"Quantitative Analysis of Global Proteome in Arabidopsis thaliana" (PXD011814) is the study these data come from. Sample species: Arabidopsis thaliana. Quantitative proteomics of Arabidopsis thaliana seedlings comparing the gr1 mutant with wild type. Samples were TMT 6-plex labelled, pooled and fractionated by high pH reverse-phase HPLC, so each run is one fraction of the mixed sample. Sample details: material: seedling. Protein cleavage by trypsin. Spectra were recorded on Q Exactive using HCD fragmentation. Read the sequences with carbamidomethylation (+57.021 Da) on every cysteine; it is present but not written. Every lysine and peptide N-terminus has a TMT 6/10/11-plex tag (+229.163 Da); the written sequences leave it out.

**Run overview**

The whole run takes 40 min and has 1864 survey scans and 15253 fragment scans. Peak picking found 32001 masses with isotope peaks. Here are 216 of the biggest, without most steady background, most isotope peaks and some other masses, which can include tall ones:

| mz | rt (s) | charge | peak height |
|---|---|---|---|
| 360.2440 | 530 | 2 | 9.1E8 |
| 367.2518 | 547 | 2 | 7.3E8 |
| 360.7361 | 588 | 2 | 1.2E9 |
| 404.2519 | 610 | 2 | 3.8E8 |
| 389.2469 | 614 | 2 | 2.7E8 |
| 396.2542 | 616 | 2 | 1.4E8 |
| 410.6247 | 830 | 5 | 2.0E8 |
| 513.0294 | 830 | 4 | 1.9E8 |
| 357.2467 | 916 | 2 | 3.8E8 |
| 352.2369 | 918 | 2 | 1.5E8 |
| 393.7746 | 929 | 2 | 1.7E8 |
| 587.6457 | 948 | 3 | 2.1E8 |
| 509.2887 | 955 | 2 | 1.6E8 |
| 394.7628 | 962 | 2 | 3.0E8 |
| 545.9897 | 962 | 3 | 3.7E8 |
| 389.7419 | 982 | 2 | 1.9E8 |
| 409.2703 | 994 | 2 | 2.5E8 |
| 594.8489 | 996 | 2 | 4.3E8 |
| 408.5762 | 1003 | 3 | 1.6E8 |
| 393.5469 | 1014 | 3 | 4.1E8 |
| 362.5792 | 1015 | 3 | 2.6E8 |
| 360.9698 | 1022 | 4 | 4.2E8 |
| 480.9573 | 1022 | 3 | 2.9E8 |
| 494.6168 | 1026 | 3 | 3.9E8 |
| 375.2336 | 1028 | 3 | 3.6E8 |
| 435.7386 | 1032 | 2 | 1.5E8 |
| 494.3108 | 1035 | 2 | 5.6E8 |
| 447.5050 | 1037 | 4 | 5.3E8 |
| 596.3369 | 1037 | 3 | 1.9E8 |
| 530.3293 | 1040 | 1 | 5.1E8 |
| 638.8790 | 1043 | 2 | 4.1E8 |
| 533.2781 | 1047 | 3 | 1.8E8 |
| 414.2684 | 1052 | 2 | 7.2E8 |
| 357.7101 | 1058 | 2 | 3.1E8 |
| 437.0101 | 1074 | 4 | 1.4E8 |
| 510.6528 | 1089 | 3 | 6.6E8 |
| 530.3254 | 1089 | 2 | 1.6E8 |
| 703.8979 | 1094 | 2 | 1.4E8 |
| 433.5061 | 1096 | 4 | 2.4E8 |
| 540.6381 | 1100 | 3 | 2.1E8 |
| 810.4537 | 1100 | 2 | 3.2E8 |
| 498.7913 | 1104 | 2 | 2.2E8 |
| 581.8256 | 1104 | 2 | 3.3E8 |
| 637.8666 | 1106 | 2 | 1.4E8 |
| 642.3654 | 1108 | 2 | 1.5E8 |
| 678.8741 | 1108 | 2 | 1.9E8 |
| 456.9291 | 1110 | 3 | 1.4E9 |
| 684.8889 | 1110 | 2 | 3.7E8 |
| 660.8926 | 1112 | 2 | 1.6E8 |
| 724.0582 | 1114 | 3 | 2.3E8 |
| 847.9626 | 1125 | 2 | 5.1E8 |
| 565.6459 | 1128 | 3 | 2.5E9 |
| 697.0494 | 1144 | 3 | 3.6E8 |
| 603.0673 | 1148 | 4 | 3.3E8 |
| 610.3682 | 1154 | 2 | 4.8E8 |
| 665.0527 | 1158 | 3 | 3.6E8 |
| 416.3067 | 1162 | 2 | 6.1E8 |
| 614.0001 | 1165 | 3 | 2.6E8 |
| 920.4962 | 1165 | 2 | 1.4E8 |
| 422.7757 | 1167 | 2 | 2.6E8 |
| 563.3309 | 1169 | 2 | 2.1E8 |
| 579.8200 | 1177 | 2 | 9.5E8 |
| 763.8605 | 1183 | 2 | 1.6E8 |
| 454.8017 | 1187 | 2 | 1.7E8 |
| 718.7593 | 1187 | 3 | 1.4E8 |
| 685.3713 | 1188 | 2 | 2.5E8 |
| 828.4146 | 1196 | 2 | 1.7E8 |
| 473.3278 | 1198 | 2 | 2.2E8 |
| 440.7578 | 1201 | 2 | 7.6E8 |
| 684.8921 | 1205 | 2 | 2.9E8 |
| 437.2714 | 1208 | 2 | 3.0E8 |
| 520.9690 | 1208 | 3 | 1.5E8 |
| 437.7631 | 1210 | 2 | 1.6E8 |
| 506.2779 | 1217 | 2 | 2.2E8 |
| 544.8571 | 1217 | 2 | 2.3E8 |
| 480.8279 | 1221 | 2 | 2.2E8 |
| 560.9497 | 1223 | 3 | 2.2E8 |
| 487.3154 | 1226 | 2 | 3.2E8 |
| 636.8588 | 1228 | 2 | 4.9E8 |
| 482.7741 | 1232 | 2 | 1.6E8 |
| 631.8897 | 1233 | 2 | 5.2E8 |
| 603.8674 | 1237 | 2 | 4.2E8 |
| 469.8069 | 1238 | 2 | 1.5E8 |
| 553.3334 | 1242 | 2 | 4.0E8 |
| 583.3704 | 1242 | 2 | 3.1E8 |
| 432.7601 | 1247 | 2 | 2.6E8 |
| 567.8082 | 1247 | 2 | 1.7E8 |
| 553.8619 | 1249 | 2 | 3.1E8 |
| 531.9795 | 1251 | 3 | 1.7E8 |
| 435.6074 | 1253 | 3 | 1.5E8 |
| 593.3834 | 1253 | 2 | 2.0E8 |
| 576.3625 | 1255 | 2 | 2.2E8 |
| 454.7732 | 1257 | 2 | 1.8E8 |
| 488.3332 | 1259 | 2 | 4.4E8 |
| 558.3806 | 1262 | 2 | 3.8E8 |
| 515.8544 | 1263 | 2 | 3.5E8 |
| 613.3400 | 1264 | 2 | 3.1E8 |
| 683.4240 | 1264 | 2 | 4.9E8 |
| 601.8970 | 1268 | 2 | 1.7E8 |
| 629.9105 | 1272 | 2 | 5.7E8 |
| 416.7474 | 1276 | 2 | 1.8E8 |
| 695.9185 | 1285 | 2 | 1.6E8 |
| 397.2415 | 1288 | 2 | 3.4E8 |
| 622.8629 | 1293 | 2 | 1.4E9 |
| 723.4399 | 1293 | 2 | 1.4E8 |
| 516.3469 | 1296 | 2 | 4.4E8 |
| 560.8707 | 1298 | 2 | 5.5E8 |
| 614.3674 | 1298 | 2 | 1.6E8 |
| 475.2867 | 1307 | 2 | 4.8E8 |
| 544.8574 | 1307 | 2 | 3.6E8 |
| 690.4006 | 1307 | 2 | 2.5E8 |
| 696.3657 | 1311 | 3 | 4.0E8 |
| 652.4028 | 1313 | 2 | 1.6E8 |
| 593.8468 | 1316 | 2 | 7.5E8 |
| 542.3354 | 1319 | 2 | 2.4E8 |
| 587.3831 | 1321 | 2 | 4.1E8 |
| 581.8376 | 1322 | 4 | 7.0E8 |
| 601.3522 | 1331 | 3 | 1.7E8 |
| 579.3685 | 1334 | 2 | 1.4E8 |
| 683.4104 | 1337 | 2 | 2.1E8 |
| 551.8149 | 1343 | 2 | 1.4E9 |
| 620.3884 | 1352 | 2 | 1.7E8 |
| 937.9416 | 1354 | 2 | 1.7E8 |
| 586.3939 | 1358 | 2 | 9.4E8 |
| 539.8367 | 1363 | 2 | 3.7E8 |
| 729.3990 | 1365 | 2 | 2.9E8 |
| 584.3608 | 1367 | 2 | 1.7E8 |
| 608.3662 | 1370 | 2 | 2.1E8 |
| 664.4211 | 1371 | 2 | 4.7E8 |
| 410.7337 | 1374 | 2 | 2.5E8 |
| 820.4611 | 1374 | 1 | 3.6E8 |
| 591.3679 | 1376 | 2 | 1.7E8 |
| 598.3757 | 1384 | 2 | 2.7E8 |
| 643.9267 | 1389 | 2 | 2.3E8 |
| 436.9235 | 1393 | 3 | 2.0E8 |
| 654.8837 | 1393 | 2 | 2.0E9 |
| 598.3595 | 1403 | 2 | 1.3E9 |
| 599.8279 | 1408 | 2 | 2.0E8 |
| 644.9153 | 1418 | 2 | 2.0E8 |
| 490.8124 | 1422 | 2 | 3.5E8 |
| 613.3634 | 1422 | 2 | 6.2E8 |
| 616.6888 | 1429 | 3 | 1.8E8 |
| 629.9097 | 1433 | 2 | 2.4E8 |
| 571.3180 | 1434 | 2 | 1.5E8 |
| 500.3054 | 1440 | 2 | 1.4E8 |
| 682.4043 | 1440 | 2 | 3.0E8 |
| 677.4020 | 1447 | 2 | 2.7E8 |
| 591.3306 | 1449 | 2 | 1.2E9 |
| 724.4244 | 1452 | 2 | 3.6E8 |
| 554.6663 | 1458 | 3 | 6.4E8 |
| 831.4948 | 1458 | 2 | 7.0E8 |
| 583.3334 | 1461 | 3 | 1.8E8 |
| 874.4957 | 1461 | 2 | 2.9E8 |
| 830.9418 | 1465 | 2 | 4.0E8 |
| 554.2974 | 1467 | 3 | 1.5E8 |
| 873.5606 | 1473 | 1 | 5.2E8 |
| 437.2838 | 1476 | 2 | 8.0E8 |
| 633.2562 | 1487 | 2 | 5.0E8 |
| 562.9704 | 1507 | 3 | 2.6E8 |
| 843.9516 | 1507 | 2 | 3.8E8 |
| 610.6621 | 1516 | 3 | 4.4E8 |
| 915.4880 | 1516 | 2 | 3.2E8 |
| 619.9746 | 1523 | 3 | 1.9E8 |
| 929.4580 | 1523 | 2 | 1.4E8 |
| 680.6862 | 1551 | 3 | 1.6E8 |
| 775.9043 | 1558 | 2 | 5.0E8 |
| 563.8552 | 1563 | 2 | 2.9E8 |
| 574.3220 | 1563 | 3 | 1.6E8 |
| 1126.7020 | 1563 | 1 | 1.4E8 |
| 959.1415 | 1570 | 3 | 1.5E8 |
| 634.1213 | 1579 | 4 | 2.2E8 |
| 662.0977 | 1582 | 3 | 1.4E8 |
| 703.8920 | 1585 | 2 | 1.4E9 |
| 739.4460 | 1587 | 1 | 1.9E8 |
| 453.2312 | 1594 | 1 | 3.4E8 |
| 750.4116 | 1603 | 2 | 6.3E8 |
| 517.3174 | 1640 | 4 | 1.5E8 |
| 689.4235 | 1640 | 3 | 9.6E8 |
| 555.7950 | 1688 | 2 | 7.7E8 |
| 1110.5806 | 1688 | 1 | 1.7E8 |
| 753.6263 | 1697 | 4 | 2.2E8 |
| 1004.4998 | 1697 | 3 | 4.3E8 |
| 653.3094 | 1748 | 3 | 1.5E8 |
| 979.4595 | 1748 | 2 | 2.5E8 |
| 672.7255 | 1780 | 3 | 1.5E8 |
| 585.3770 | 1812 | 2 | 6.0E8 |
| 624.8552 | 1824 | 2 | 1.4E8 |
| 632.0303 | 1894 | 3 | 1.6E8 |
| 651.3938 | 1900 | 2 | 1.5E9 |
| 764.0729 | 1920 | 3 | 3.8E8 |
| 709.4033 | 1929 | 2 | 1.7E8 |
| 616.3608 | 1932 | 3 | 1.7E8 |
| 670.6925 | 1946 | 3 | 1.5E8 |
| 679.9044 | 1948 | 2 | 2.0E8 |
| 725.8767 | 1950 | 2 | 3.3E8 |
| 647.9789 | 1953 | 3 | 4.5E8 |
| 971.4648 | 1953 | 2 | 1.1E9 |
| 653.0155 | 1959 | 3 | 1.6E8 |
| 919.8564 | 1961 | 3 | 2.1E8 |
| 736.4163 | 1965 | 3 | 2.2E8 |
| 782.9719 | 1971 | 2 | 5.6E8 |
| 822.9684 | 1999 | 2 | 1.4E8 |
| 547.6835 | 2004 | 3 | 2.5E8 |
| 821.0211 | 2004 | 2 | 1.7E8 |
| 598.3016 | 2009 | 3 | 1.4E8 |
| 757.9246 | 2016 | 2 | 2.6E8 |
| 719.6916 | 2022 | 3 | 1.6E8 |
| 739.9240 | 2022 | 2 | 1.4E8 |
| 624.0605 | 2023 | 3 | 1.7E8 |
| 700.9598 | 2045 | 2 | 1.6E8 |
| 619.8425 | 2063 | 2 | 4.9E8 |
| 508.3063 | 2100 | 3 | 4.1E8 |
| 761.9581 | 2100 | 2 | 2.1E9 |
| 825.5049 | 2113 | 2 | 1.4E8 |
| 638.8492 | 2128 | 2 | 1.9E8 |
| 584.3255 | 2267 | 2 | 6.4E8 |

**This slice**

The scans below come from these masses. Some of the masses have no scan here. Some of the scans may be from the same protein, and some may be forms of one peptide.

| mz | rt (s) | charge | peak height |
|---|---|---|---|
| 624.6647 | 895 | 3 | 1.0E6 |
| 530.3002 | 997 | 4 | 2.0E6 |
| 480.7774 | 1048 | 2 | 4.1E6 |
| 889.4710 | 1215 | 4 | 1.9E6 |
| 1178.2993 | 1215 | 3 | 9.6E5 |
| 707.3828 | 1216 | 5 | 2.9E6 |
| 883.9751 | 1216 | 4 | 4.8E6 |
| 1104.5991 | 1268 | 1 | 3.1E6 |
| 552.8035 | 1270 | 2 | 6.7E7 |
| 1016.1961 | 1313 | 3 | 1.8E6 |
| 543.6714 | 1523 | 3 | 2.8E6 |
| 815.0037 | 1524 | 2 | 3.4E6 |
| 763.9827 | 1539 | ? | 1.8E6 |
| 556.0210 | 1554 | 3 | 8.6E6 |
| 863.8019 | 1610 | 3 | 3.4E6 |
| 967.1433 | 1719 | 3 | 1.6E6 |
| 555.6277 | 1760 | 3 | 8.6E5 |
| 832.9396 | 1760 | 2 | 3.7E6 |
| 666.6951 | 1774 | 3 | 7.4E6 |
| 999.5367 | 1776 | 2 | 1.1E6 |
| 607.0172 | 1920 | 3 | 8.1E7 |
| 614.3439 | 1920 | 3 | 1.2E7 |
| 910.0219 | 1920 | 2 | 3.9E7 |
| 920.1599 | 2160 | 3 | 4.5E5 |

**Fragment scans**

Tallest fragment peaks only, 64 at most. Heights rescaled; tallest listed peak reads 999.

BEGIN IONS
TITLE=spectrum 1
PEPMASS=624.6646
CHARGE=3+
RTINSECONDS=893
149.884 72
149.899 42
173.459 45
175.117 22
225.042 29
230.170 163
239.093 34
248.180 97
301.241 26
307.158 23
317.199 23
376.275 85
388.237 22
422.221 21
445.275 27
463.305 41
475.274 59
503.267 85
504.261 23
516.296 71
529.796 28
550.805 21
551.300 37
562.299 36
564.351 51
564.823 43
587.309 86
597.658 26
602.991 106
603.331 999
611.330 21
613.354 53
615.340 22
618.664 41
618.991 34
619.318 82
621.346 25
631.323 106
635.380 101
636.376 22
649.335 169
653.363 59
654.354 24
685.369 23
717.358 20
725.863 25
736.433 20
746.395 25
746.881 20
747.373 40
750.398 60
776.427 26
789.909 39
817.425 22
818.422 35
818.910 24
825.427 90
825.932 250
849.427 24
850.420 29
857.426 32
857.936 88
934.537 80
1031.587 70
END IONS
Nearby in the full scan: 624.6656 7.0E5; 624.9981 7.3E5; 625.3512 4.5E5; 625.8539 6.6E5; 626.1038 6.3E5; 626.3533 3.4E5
Fragment assignments: 376.275: y1 +K, 635.380: y3 +MQ, 750.398: y4 +D, 685.369: y7²⁺ +M[+15.9949]KD, 317.199: b1 +S, 388.237: b2 +A, 503.267: b3 +D, 619.318: b7²⁺, 603.331: y6-NH3²⁺, 653.363: y7-CH4SO²⁺, 475.274: a3, 618.664: precursor-H2O³⁺, 618.991: precursor-NH3³⁺, 230.170: intact tag
Sequence: SADM[+15.9949]KDDMQK
Probability: 99%
Other possibilities: none

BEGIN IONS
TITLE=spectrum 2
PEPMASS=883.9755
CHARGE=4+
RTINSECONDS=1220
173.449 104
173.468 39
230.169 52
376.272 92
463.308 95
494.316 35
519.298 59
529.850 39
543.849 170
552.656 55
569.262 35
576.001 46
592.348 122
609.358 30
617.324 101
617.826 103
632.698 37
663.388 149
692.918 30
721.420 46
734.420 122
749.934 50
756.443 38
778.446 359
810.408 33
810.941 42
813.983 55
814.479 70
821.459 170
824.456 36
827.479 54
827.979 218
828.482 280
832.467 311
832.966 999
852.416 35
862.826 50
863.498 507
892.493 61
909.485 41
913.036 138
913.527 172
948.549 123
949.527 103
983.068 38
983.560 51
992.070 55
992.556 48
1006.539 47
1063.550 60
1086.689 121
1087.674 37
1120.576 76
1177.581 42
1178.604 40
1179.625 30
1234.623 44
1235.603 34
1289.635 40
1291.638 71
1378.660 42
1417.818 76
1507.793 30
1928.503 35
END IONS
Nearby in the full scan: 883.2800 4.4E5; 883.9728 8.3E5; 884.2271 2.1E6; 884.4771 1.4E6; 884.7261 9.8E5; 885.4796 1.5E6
Fragment assignments: 376.272: y1 +K, 463.308: y2 +S, 592.348: y3 +E, 663.388: y4 +A, 734.420: y5 +A, 821.459: y6 +S, 892.493: y7 +A, 949.527: y8 +G, 1006.539: y9 +G, 1063.550: y10 +G, 1120.576: y11 +G, 1177.581: y12 +G, 1234.623: y13 +G, 617.826: y13²⁺, 1291.638: y14 +G, 1378.660: y15 +S, 494.316: b5²⁺, 1086.689: b6 +V, 543.849: b6²⁺, 692.918: b10²⁺, 721.420: b11²⁺ +G, 749.934: b12²⁺ +G, 778.446: b13²⁺ +G, 827.979: b14²⁺ +V, 863.498: b15²⁺ +A, 913.036: b16²⁺ +V, 948.549: b17²⁺ +A, 992.070: b18²⁺ +S, 810.408: y18-H2O²⁺, 983.068: b18-H2O²⁺, 983.560: b18-NH3²⁺, 230.169: intact tag, 828.482: b14²⁺ M+1
Sequence: EKLASVPSGGGGGVAVASATSGGGGGGGASAAESK
Probability: 98%
Other possibilities: none

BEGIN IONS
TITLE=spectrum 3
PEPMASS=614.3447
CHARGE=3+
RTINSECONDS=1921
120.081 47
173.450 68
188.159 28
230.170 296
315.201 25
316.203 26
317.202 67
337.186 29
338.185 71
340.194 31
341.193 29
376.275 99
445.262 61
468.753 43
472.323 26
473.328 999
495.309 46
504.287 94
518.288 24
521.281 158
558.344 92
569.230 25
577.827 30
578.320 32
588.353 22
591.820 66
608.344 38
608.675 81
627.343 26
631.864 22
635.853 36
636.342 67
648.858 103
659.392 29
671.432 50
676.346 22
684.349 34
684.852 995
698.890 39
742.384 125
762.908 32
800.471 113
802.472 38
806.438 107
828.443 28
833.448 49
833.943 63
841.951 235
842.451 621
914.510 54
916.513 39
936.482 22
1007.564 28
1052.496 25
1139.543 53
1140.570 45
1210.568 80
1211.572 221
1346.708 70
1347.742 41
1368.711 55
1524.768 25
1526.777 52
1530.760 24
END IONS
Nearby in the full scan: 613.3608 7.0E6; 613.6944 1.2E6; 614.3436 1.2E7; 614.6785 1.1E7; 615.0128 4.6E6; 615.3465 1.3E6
Fragment assignments: none
Sequence: no peptide assigned

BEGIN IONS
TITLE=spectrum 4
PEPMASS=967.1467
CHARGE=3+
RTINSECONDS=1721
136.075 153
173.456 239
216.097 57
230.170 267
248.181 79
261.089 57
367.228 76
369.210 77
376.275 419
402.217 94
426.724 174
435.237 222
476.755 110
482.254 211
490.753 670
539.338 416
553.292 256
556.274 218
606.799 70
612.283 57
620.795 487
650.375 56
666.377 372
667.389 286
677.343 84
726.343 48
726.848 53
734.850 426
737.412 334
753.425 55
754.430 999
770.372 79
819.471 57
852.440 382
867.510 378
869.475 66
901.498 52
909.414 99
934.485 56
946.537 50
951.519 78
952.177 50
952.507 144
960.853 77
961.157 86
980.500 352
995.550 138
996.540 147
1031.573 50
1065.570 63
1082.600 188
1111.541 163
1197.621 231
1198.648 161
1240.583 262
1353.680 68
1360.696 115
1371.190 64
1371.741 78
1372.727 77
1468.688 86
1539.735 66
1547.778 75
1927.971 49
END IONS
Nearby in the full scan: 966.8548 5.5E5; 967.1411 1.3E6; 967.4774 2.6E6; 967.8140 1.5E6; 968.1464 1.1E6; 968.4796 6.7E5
Fragment assignments: 376.275: y1 +K, 539.338: y2 +Y, 754.430: y4 +SQ, 867.510: y5 +I, 1082.600: y7 +SQ, 1197.621: y8 +D, 1360.696: y9 +Y, 367.228: b1 +H, 482.254: b2 +D, 553.292: b3 +A, 666.377: b4 +I, 737.412: b5 +A, 369.210: b5²⁺, 852.440: b6 +D, 426.724: b6²⁺, 980.500: b7 +Q, 490.753: b7²⁺, 1111.541: b8 +M, 556.274: b8²⁺, 1240.583: b9 +E, 620.795: b9²⁺, 677.343: b10²⁺ +I, 1468.688: b11 +D, 734.850: b11²⁺, 1539.735: b12 +A, 770.372: b12²⁺, 909.414: b14²⁺ +YD, 650.375: y3-NH3, 1065.570: y7-NH3, 612.283: b9-NH3²⁺, 726.343: b11-NH3²⁺, 952.507: a7, 216.097: internal-SQ, 261.089: internal-ME, 136.075: immonium Y, 230.170: intact tag, 726.848: b11-NH3²⁺ M+1
Sequence: HDAIADQMEIDAYDSQISQYK
Probability: 99%
Other possibilities: none

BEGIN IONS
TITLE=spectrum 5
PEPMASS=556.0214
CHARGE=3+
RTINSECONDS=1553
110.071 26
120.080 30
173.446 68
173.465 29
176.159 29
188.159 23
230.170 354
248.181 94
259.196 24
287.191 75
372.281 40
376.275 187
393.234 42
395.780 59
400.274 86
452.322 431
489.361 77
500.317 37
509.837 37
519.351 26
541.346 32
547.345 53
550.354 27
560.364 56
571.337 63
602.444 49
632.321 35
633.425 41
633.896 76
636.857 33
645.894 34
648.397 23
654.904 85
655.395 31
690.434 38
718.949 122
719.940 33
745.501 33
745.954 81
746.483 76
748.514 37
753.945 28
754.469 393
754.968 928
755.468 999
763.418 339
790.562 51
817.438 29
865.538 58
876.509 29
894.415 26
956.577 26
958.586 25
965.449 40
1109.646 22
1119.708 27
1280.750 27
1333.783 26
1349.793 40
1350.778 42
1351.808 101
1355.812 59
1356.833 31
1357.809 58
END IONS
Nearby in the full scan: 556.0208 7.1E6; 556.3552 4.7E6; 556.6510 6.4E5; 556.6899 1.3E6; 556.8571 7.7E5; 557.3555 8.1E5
Fragment assignments: 376.275: y1 +K, 790.562: y3 +GK, 395.780: y3²⁺, 452.322: y4²⁺ +I, 509.837: y5²⁺ +D, 1119.708: y6 +T, 560.364: y6²⁺, 633.896: y7²⁺ +F, 690.434: y8²⁺ +L, 287.191: b1 +G, 400.274: b2 +L, 547.345: b3 +F, 648.397: b4 +T, 763.418: b5 +D, 876.509: b6 +I, 645.894: b8²⁺ +GK, 259.196: a1, 372.281: a2, 519.351: a3, 550.354: precursor-NH3³⁺, 120.080: immonium F, 230.170: intact tag
Sequence: GLFTDIGKK
Probability: 99%
Other possibilities: none

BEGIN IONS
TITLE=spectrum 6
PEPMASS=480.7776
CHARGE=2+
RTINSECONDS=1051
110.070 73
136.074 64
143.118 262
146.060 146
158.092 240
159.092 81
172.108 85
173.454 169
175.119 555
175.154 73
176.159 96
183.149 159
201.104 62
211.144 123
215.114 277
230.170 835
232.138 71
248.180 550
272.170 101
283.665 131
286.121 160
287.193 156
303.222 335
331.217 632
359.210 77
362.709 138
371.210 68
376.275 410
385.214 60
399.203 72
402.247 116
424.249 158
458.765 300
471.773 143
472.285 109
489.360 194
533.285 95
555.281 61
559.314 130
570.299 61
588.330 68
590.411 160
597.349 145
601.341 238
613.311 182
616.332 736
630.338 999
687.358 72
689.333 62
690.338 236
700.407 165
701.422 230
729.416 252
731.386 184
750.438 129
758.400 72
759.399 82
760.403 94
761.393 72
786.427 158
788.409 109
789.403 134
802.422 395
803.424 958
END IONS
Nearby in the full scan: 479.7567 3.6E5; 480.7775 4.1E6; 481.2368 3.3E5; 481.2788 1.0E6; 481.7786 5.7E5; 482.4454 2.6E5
Fragment assignments: 175.119: y1 +R, 232.138: y2 +G, 402.247: y4 +GI, 533.285: y5 +M, 630.338: y6 +P, 331.217: b1 +T, 559.314: b3 +PM, 616.332: b4 +G, 729.416: b5 +I, 158.092: y1-NH3, 215.114: y2-NH3, 385.214: y4-NH3, 613.311: y6-NH3, 303.222: a1, 701.422: a5, 471.773: precursor-H2O²⁺, 286.121: internal-PMG, 399.203: internal-PMGI, 230.170: intact tag
Sequence: TPMGIGR
Probability: 99%
Other possibilities: none

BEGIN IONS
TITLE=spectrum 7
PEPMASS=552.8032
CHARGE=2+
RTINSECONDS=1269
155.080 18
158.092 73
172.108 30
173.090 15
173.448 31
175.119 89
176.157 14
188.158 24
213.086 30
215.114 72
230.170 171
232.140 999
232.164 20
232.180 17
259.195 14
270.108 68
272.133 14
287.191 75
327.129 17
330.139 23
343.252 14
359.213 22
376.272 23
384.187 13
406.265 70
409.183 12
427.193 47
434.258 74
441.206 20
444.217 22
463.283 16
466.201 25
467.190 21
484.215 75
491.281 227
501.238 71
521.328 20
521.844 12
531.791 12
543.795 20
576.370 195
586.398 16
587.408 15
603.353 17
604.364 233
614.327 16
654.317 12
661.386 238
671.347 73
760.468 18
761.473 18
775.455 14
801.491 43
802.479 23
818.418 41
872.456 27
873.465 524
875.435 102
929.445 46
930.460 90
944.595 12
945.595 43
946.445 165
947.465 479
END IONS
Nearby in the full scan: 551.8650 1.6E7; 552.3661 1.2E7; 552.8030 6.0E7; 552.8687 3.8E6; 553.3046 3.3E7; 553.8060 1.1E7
Fragment assignments: 175.119: y1 +R, 232.140: y2 +G, 444.217: y4 +PD, 501.238: y5 +G, 614.327: y6 +I, 671.347: y7 +G, 818.418: y8 +F, 287.191: b1 +G, 434.258: b2 +F, 491.281: b3 +G, 604.364: b4 +I, 661.386: b5 +G, 873.465: b7 +PD, 158.092: y1-NH3, 215.114: y2-NH3, 330.139: y3-NH3, 427.193: y4-NH3, 484.215: y5-NH3, 654.317: y7-NH3, 259.195: a1, 406.265: a2, 463.283: a3, 576.370: a4, 543.795: precursor-H2O²⁺, 155.080: internal-GP, 213.086: internal-PD, 270.108: internal-GPD, 327.129: internal-GPDG, 230.170: intact tag
Sequence: GFGIGPDGR
Probability: 99%
Other possibilities: none

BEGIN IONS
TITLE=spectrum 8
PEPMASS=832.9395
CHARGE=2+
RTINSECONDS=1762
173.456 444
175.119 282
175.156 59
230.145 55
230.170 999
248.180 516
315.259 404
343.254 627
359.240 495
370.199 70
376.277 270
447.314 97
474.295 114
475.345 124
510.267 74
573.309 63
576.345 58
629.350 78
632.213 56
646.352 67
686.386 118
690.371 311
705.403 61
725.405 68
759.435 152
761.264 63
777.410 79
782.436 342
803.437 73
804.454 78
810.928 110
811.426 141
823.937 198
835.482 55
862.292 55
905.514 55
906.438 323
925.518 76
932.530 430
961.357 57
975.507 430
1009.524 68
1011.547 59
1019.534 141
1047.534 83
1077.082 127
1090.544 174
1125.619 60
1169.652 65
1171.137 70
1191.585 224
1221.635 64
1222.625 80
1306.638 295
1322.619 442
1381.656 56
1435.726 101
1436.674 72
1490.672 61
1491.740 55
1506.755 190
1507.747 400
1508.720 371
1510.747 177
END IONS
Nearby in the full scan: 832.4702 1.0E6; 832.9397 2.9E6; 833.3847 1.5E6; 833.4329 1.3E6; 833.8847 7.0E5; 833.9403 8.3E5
Fragment assignments: 175.119: y1 +R, 359.240: y3 +LA, 646.352: y6 +ATD, 759.435: y7 +L, 975.507: y9 +SE, 1191.585: y11 +TD, 1322.619: y12 +M, 343.254: b1 +I, 474.295: b2 +M, 690.371: b4 +TD, 777.410: b5 +S, 906.438: b6 +E, 1019.534: b7 +L, 1306.638: b10 +ATD, 315.259: a1, 823.937: precursor-H2O²⁺, 230.170: intact tag
Sequence: IMTDSELATDLAR
Probability: 99%
Other possibilities: none

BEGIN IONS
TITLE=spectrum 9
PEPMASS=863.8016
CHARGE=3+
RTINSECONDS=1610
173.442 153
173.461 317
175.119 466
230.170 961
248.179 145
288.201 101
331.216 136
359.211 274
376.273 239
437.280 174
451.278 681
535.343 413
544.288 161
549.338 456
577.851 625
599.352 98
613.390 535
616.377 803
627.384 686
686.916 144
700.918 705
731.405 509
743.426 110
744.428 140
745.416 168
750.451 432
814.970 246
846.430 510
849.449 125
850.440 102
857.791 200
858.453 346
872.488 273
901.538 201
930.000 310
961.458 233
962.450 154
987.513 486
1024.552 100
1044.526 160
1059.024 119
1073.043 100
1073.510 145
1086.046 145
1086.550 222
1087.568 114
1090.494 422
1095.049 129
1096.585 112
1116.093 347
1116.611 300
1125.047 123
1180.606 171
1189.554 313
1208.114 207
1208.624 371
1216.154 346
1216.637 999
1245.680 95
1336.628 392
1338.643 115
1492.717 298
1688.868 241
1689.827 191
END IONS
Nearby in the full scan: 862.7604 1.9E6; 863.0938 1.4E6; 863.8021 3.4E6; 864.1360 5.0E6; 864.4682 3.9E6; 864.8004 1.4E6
Fragment assignments: 175.119: y1 +R, 288.201: y2 +L, 616.377: y5 +NTI, 731.405: y6 +D, 846.430: y7 +D, 961.458: y8 +D, 1090.494: y9 +E, 1189.554: y10 +V, 1336.628: y11 +F, 1492.717: y13 +GV, 1688.868: y15 +PV, 1087.568: y18²⁺ +GAK, 1116.093: y19²⁺ +G, 359.211: b1 +E, 544.288: b4 +GGA, 901.538: b5 +K, 451.278: b5²⁺, 549.338: b7²⁺ +PV, 577.851: b8²⁺ +G, 627.384: b9²⁺ +V, 700.918: b10²⁺ +F, 750.451: b11²⁺ +V, 814.970: b12²⁺ +E, 872.488: b13²⁺ +D, 930.000: b14²⁺ +D, 987.513: b15²⁺ +D, 1044.526: b16²⁺ +N, 1095.049: b17²⁺ +T, 599.352: y5-NH3, 1086.046: b17-H2O²⁺, 1086.550: b17-NH3²⁺, 331.216: a1, 857.791: precursor-H2O³⁺, 230.170: intact tag
Sequence: EGGAKPVGVFVEDDDNTILR
Probability: 99%
Other possibilities: none

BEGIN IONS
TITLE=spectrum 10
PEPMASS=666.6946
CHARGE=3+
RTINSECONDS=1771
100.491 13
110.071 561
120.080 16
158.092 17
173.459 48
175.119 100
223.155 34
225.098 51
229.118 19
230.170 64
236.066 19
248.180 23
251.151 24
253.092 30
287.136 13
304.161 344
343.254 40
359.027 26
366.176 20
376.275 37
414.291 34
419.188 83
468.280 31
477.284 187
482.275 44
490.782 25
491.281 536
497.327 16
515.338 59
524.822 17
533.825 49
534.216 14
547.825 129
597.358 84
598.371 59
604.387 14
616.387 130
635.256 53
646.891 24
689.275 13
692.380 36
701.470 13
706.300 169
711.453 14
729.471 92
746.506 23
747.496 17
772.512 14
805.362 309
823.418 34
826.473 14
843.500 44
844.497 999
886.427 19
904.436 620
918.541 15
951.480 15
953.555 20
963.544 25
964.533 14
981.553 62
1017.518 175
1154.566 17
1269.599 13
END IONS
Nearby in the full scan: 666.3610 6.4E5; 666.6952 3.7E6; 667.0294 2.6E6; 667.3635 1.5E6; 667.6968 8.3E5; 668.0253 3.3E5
Fragment assignments: 175.119: y1 +R, 304.161: y2 +E, 419.188: y3 +D, 534.216: y4 +D, 635.256: y5 +T, 706.300: y6 +A, 805.362: y7 +V, 904.436: y8 +V, 1017.518: y9 +I, 1269.599: y11 +DH, 343.254: b1 +L, 414.291: b2 +A, 515.338: b3 +T, 616.387: b4 +T, 729.471: b5 +L, 844.497: b6 +D, 981.553: b7 +H, 491.281: b7²⁺, 547.825: b8²⁺ +I, 597.358: b9²⁺ +V, 646.891: b10²⁺ +V, 158.092: y1-NH3, 287.136: y2-NH3, 689.275: y6-NH3, 886.427: y8-H2O, 497.327: b3-H2O, 598.371: b4-H2O, 711.453: b5-H2O, 963.544: b7-H2O, 482.275: b7-H2O²⁺, 701.470: a5, 953.555: a7, 223.155: internal-HI-CO, 225.098: internal-DH-CO, 229.118: internal-LD, 251.151: internal-HI, 253.092: internal-DH, 366.176: internal-LDH, 110.071: immonium H, 230.170: intact tag
Sequence: LATTLDHIVVATDDER
Probability: 99%
Other possibilities: none

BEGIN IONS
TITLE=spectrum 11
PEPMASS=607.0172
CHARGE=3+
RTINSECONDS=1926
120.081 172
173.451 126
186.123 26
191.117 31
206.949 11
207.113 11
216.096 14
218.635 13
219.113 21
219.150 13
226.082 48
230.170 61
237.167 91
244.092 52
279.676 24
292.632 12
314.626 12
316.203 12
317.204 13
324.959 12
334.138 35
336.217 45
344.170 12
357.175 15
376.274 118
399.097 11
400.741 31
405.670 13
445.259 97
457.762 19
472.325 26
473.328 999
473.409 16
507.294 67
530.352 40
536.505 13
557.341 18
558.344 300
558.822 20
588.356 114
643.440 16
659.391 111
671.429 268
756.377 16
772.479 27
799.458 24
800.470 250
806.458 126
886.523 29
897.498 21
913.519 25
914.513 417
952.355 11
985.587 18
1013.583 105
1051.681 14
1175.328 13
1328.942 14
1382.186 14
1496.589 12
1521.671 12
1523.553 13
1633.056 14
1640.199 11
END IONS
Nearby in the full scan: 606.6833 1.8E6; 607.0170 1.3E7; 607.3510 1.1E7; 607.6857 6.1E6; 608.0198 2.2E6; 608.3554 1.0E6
Fragment assignments: 376.274: y1 +K, 473.328: y2 +P, 237.167: y2²⁺, 588.356: y3 +D, 659.391: y4 +A, 806.458: y5 +F, 317.204: b1 +S, 445.259: b2 +Q, 558.344: b3 +L, 671.429: b4 +L, 800.470: b5 +E, 914.513: b6 +N, 1013.583: b7 +V, 530.352: a3, 772.479: a5, 886.523: a6, 985.587: a7, 191.117: internal-FA-CO, 216.096: internal-EN-CO, 219.113: internal-FA, 226.082: internal-EN-H2O, 244.092: internal-EN, 334.138: internal-FAD, 357.175: internal-LEN, 120.081: immonium F, 230.170: intact tag
Sequence: SQLLENVFADPK
Probability: 99%
Other possibilities: none

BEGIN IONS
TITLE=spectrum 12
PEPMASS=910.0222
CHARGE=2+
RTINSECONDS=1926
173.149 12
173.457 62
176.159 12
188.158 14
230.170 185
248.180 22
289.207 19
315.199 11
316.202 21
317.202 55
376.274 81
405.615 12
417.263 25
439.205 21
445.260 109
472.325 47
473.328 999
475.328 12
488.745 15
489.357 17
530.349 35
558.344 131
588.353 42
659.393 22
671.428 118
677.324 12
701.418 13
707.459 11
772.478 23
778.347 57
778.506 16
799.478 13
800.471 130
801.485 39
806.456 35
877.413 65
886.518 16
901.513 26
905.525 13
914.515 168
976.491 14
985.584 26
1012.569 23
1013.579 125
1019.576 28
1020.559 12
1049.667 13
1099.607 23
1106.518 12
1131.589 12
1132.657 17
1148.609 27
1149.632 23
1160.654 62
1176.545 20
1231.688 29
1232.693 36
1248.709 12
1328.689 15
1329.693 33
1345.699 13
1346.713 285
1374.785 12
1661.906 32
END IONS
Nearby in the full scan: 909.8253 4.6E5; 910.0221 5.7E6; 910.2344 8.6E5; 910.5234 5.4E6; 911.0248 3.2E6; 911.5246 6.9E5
Same neutral mass as scan 11, in a different charge state and at about the same time. Shared peaks include that scan's b5, b6, b7, y1, y2, y3, y4 and y5.
Fragment assignments: 376.274: y1 +K, 473.328: y2 +P, 588.353: y3 +D, 659.393: y4 +A, 806.456: y5 +F, 905.525: y6 +V, 1019.576: y7 +N, 1148.609: y8 +E, 1374.785: y10 +LL, 317.202: b1 +S, 445.260: b2 +Q, 558.344: b3 +L, 671.428: b4 +L, 800.471: b5 +E, 914.515: b6 +N, 1013.579: b7 +V, 1160.654: b8 +F, 1231.688: b9 +A, 1346.713: b10 +D, 1131.589: y8-NH3, 1328.689: b10-H2O, 1329.693: b10-NH3, 289.207: a1, 417.263: a2, 530.349: a3, 772.478: a5, 886.518: a6, 985.584: a7, 1132.657: a8, 901.513: precursor-NH3²⁺, 230.170: intact tag, 1232.693: b9 M+1
Sequence: SQLLENVFADPK
Probability: 99%
Other possibilities: none

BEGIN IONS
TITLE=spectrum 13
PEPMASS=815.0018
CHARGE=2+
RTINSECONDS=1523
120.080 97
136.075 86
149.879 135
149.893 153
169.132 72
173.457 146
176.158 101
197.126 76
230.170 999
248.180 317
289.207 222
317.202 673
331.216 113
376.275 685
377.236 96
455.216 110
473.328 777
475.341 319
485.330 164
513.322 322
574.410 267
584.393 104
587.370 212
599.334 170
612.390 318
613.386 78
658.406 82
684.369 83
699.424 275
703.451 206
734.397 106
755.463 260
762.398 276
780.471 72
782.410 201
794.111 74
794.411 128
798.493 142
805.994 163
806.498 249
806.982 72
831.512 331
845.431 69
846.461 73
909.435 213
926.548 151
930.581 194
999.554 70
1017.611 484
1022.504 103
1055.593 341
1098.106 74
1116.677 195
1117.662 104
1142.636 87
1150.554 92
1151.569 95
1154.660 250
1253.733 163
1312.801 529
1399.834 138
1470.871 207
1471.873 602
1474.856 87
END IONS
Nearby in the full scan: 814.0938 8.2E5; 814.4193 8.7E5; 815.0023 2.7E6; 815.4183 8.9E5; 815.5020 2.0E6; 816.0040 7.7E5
Fragment assignments: 376.275: y1 +K, 475.341: y2 +V, 574.410: y3 +V, 703.451: y4 +E, 831.512: y5 +Q, 930.581: y6 +V, 1017.611: y7 +S, 1116.677: y8 +V, 1312.801: y10 +PV, 317.202: b1 +S, 513.322: b3 +PV, 612.390: b4 +V, 699.424: b5 +S, 798.493: b6 +V, 926.548: b7 +Q, 1055.593: b8 +E, 1154.660: b9 +V, 1253.733: b10 +V, 289.207: a1, 485.330: a3, 584.393: a4, 805.994: precursor-H2O²⁺, 169.132: internal-PV-CO, 197.126: internal-PV, 230.170: intact tag, 806.498: precursor-H2O²⁺ M+1
Sequence: SPVVSVQEVVK
Probability: 99%
Other possibilities: none

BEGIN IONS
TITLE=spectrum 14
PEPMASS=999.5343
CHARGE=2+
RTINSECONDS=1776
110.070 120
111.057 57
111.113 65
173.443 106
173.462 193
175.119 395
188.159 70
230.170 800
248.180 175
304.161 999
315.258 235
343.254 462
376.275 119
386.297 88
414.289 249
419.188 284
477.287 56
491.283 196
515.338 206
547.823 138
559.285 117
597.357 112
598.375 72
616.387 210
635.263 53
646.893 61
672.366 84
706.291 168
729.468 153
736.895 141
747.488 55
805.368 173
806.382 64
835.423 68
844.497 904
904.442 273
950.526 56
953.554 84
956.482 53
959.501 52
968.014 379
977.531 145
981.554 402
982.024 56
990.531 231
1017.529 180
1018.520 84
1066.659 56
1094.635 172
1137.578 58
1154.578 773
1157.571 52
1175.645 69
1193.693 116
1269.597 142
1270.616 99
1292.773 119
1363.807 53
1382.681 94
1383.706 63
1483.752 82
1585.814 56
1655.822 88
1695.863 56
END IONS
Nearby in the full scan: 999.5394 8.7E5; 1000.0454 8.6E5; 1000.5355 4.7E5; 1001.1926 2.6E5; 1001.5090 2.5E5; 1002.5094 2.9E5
Same neutral mass as scan 10, at another charge and at about the same time. Shared peaks include that scan's y2, y3, y5, y6, y7, y8, y9 and y11.
Fragment assignments: 175.119: y1 +R, 304.161: y2 +E, 419.188: y3 +D, 635.263: y5 +TD, 706.291: y6 +A, 805.368: y7 +V, 904.442: y8 +V, 1017.529: y9 +I, 1154.578: y10 +H, 1269.597: y11 +D, 1382.681: y12 +L, 1483.752: y13 +T, 1655.822: y15 +AT, 343.254: b1 +L, 414.289: b2 +A, 515.338: b3 +T, 616.387: b4 +T, 729.468: b5 +L, 844.497: b6 +D, 981.554: b7 +H, 1094.635: b8 +I, 547.823: b8²⁺, 1193.693: b9 +V, 597.357: b9²⁺, 1292.773: b10 +V, 646.893: b10²⁺, 1363.807: b11 +A, 598.375: b4-H2O, 315.258: a1, 386.297: a2, 953.554: a7, 990.531: precursor-H2O²⁺, 110.070: immonium H, 230.170: intact tag
Sequence: LATTLDHIVVATDDER
Probability: 99%
Other possibilities: none

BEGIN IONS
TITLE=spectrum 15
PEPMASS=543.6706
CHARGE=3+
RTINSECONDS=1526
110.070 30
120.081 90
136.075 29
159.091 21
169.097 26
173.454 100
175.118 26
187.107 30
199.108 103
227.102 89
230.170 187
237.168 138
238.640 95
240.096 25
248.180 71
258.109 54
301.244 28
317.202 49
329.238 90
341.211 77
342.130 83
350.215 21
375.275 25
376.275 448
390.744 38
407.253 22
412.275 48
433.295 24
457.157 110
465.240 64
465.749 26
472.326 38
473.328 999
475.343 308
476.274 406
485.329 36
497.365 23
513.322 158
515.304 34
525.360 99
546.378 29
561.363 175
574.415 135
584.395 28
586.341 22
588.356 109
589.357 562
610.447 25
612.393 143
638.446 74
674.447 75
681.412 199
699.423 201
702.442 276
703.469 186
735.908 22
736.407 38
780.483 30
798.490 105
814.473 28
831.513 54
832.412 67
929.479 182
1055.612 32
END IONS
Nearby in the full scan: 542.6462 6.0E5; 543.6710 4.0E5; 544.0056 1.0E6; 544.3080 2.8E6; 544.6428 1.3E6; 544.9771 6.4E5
Same neutral mass as scan 13, at another charge and at about the same time. Shared peaks include that scan's b3, b4, b5, b6, y1, y2, y3 and y5.
Fragment assignments: 376.275: y1 +K, 475.343: y2 +V, 574.415: y3 +V, 831.513: y5 +QE, 317.202: b1 +S, 513.322: b3 +PV, 612.393: b4 +V, 699.423: b5 +S, 798.490: b6 +V, 407.253: y5-H2O²⁺, 681.412: b5-H2O, 780.483: b6-H2O, 485.329: a3, 584.395: a4, 230.170: intact tag
Sequence: SPVVSVQEVVK
Probability: 99%
Other possibilities: none
Looks chimeric with: VM[+15.9949]LLPEDDPK/3 at m/z 544.31, with 473.328: y2, 476.274: b2, 588.356: y3, 589.357: b3, 702.442: b4, 929.479: y6

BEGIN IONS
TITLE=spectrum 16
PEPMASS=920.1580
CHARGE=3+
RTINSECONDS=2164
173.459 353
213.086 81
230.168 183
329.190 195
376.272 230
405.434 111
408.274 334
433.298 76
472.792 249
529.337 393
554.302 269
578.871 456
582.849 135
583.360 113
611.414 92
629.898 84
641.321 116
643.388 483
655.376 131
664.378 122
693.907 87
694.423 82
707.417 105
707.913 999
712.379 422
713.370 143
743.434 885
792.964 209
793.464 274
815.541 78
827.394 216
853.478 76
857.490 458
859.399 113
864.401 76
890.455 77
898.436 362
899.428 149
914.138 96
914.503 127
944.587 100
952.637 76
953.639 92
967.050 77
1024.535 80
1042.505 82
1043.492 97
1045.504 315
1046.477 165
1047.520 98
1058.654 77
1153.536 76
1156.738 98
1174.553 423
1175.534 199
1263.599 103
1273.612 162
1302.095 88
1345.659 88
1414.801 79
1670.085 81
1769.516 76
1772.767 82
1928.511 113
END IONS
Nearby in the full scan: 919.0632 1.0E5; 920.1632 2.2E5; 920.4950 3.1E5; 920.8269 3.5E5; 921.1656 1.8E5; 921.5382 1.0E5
Fragment assignments: 329.190: y3 +PGR, 554.302: y5 +PQ, 712.379: y7 +AS, 827.394: y8 +D, 898.436: y9 +A, 1045.504: y10 +F, 1174.553: y11 +E, 1273.612: y12 +V, 815.541: b3 +KID, 408.274: b3²⁺, 944.587: b4 +E, 472.792: b4²⁺, 529.337: b5²⁺ +L, 1156.738: b6 +V, 578.871: b6²⁺, 643.388: b7²⁺ +E, 1414.801: b8 +E, 707.913: b8²⁺, 743.434: b9²⁺ +A, 792.964: b10²⁺ +V, 857.490: b11²⁺ +E, 899.428: y17-NH3²⁺, 914.503: precursor-NH3³⁺, 230.168: intact tag, 793.464: b10²⁺ M+1
Sequence: KIDELVEEAVEFADASPQPGR
Probability: 99%
Other possibilities: none

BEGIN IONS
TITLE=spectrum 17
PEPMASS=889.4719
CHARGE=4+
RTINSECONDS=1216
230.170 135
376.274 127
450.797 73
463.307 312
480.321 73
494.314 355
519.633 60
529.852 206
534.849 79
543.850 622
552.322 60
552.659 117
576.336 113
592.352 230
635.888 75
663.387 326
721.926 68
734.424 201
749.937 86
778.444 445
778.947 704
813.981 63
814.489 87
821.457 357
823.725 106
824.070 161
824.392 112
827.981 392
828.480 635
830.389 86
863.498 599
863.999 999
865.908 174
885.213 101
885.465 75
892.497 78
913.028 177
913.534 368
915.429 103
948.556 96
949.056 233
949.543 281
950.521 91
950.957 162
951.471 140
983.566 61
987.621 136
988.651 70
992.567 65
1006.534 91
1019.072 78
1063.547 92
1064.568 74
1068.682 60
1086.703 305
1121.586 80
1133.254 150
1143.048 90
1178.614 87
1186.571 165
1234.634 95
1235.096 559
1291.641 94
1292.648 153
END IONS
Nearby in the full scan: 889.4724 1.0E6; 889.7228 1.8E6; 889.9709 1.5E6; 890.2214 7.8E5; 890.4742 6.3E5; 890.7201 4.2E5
Fragment assignments: none
Sequence: no peptide assigned

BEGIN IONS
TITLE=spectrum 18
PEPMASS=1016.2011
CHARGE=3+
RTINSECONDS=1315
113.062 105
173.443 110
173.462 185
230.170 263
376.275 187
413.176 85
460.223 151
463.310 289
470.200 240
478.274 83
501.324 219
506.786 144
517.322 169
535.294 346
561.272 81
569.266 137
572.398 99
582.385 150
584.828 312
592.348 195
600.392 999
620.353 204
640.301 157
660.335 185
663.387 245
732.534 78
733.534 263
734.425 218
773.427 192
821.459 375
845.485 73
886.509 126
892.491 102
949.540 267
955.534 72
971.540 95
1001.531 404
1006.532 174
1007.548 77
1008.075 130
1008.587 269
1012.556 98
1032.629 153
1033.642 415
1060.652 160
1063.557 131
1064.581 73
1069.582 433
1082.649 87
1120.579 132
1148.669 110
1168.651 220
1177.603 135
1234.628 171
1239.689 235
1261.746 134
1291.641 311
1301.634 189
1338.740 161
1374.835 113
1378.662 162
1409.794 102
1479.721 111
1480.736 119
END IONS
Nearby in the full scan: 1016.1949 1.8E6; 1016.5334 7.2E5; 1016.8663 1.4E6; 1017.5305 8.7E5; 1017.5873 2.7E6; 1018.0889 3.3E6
Relative to scan 2, this peptide measures about 486.29 Da lighter. The peaks in common include scan 2's y7, y9, y10, y11, y12, y13, y14 and y15. Moved by the same mass: that scan's b6 to 600.392 (b4 here).
Fragment assignments: 376.275: y1 +K, 463.310: y2 +S, 592.348: y3 +E, 663.387: y4 +A, 734.425: y5 +A, 821.459: y6 +S, 892.491: y7 +A, 1006.532: y9 +GG, 1063.557: y10 +G, 1120.579: y11 +G, 1177.603: y12 +G, 1234.628: y13 +G, 1291.641: y14 +G, 1378.662: y15 +S, 1479.721: y16 +T, 501.324: b3 +LAS, 600.392: b4 +V, 955.534: b9, 1012.556: b10 +G, 1069.582: b11 +G, 1168.651: b12 +V, 1239.689: b13 +A, 1409.794: b15 +VA, 582.385: b4-H2O, 572.398: a4, 413.176: internal-PSGGGG, 230.170: intact tag, 1480.736: y16 M+1
Sequence: LASVPSGGGGGVAVASATSGGGGGGGASAAESK
Probability: 99%
Other possibilities: none

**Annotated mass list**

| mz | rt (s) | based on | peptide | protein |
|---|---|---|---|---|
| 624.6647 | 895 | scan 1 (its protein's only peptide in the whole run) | SADM[+15.9949]KDDMQK | Dynein light chain (A0A7G2EYE7) (rests on one peptide) |
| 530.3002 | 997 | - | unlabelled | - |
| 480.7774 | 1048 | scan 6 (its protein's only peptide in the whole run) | TPMGIGR | T19F6.7 (rests on one peptide) |
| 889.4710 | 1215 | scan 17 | unlabelled | - |
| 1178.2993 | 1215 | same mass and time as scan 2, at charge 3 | EKLASVPSGGGGGVAVASATSGGGGGGGASAAESK | RPP2B |
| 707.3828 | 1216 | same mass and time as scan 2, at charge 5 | EKLASVPSGGGGGVAVASATSGGGGGGGASAAESK | RPP2B |
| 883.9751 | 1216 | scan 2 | EKLASVPSGGGGGVAVASATSGGGGGGGASAAESK | RPP2B |
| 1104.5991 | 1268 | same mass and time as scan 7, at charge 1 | GFGIGPDGR | Pyruvate dehydrogenase E1 component subunit alpha (A0A7G2DRX4) |
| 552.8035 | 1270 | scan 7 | GFGIGPDGR | Pyruvate dehydrogenase E1 component subunit alpha (A0A7G2DRX4) |
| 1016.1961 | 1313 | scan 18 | LASVPSGGGGGVAVASATSGGGGGGGASAAESK | RPP2B |
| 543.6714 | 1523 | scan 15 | SPVVSVQEVVK | Pyruvate dehydrogenase E1 component subunit alpha (A0A7G2DRX4) |
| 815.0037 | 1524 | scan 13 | SPVVSVQEVVK | Pyruvate dehydrogenase E1 component subunit alpha (A0A7G2DRX4) |
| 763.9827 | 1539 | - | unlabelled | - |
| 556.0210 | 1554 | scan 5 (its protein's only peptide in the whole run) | GLFTDIGKK | VDAC2 (rests on one peptide) |
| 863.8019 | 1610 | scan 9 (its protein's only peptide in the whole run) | EGGAKPVGVFVEDDDNTILR | PAI2 (rests on one peptide) |
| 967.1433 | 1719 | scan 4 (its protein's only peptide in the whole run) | HDAIADQMEIDAYDSQISQYK | hypothetical protein (A0A7G2EML3) (rests on one peptide) |
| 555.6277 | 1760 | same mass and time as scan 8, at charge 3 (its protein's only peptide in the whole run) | IMTDSELATDLAR | DUF7026 domain-containing protein (Q9FGE8) (rests on one peptide) |
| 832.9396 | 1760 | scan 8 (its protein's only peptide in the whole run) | IMTDSELATDLAR | DUF7026 domain-containing protein (Q9FGE8) (rests on one peptide) |
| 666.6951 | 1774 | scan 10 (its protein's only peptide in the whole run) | LATTLDHIVVATDDER | 3-deoxy-manno-octulosonate cytidylyltransferase (A0A7G2DXH0) (rests on one peptide) |
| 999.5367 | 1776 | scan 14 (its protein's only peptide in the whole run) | LATTLDHIVVATDDER | 3-deoxy-manno-octulosonate cytidylyltransferase (A0A7G2DXH0) (rests on one peptide) |
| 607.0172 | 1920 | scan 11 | SQLLENVFADPK | Pyruvate dehydrogenase E1 component subunit alpha (A0A7G2DRX4) |
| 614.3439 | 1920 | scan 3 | unlabelled | - |
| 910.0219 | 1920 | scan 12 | SQLLENVFADPK | Pyruvate dehydrogenase E1 component subunit alpha (A0A7G2DRX4) |
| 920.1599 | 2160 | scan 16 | KIDELVEEAVEFADASPQPGR | Pyruvate dehydrogenase E1 component subunit alpha (A0A7G2DRX4) |

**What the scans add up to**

- Scans 2 and 18: 2 peptides of Large ribosomal subunit protein P2y (RPP2B, Q9SLF7). These scans cover residues 60-94 of its 115 residues.
- Scans 7, 11, 12, 13, 15 and 16: 4 peptides of Pyruvate dehydrogenase E1 component subunit alpha (AT9943_LOCUS7, A0A7G2DRX4). These scans cover residues 167-177 and 482-523 of its 835 residues.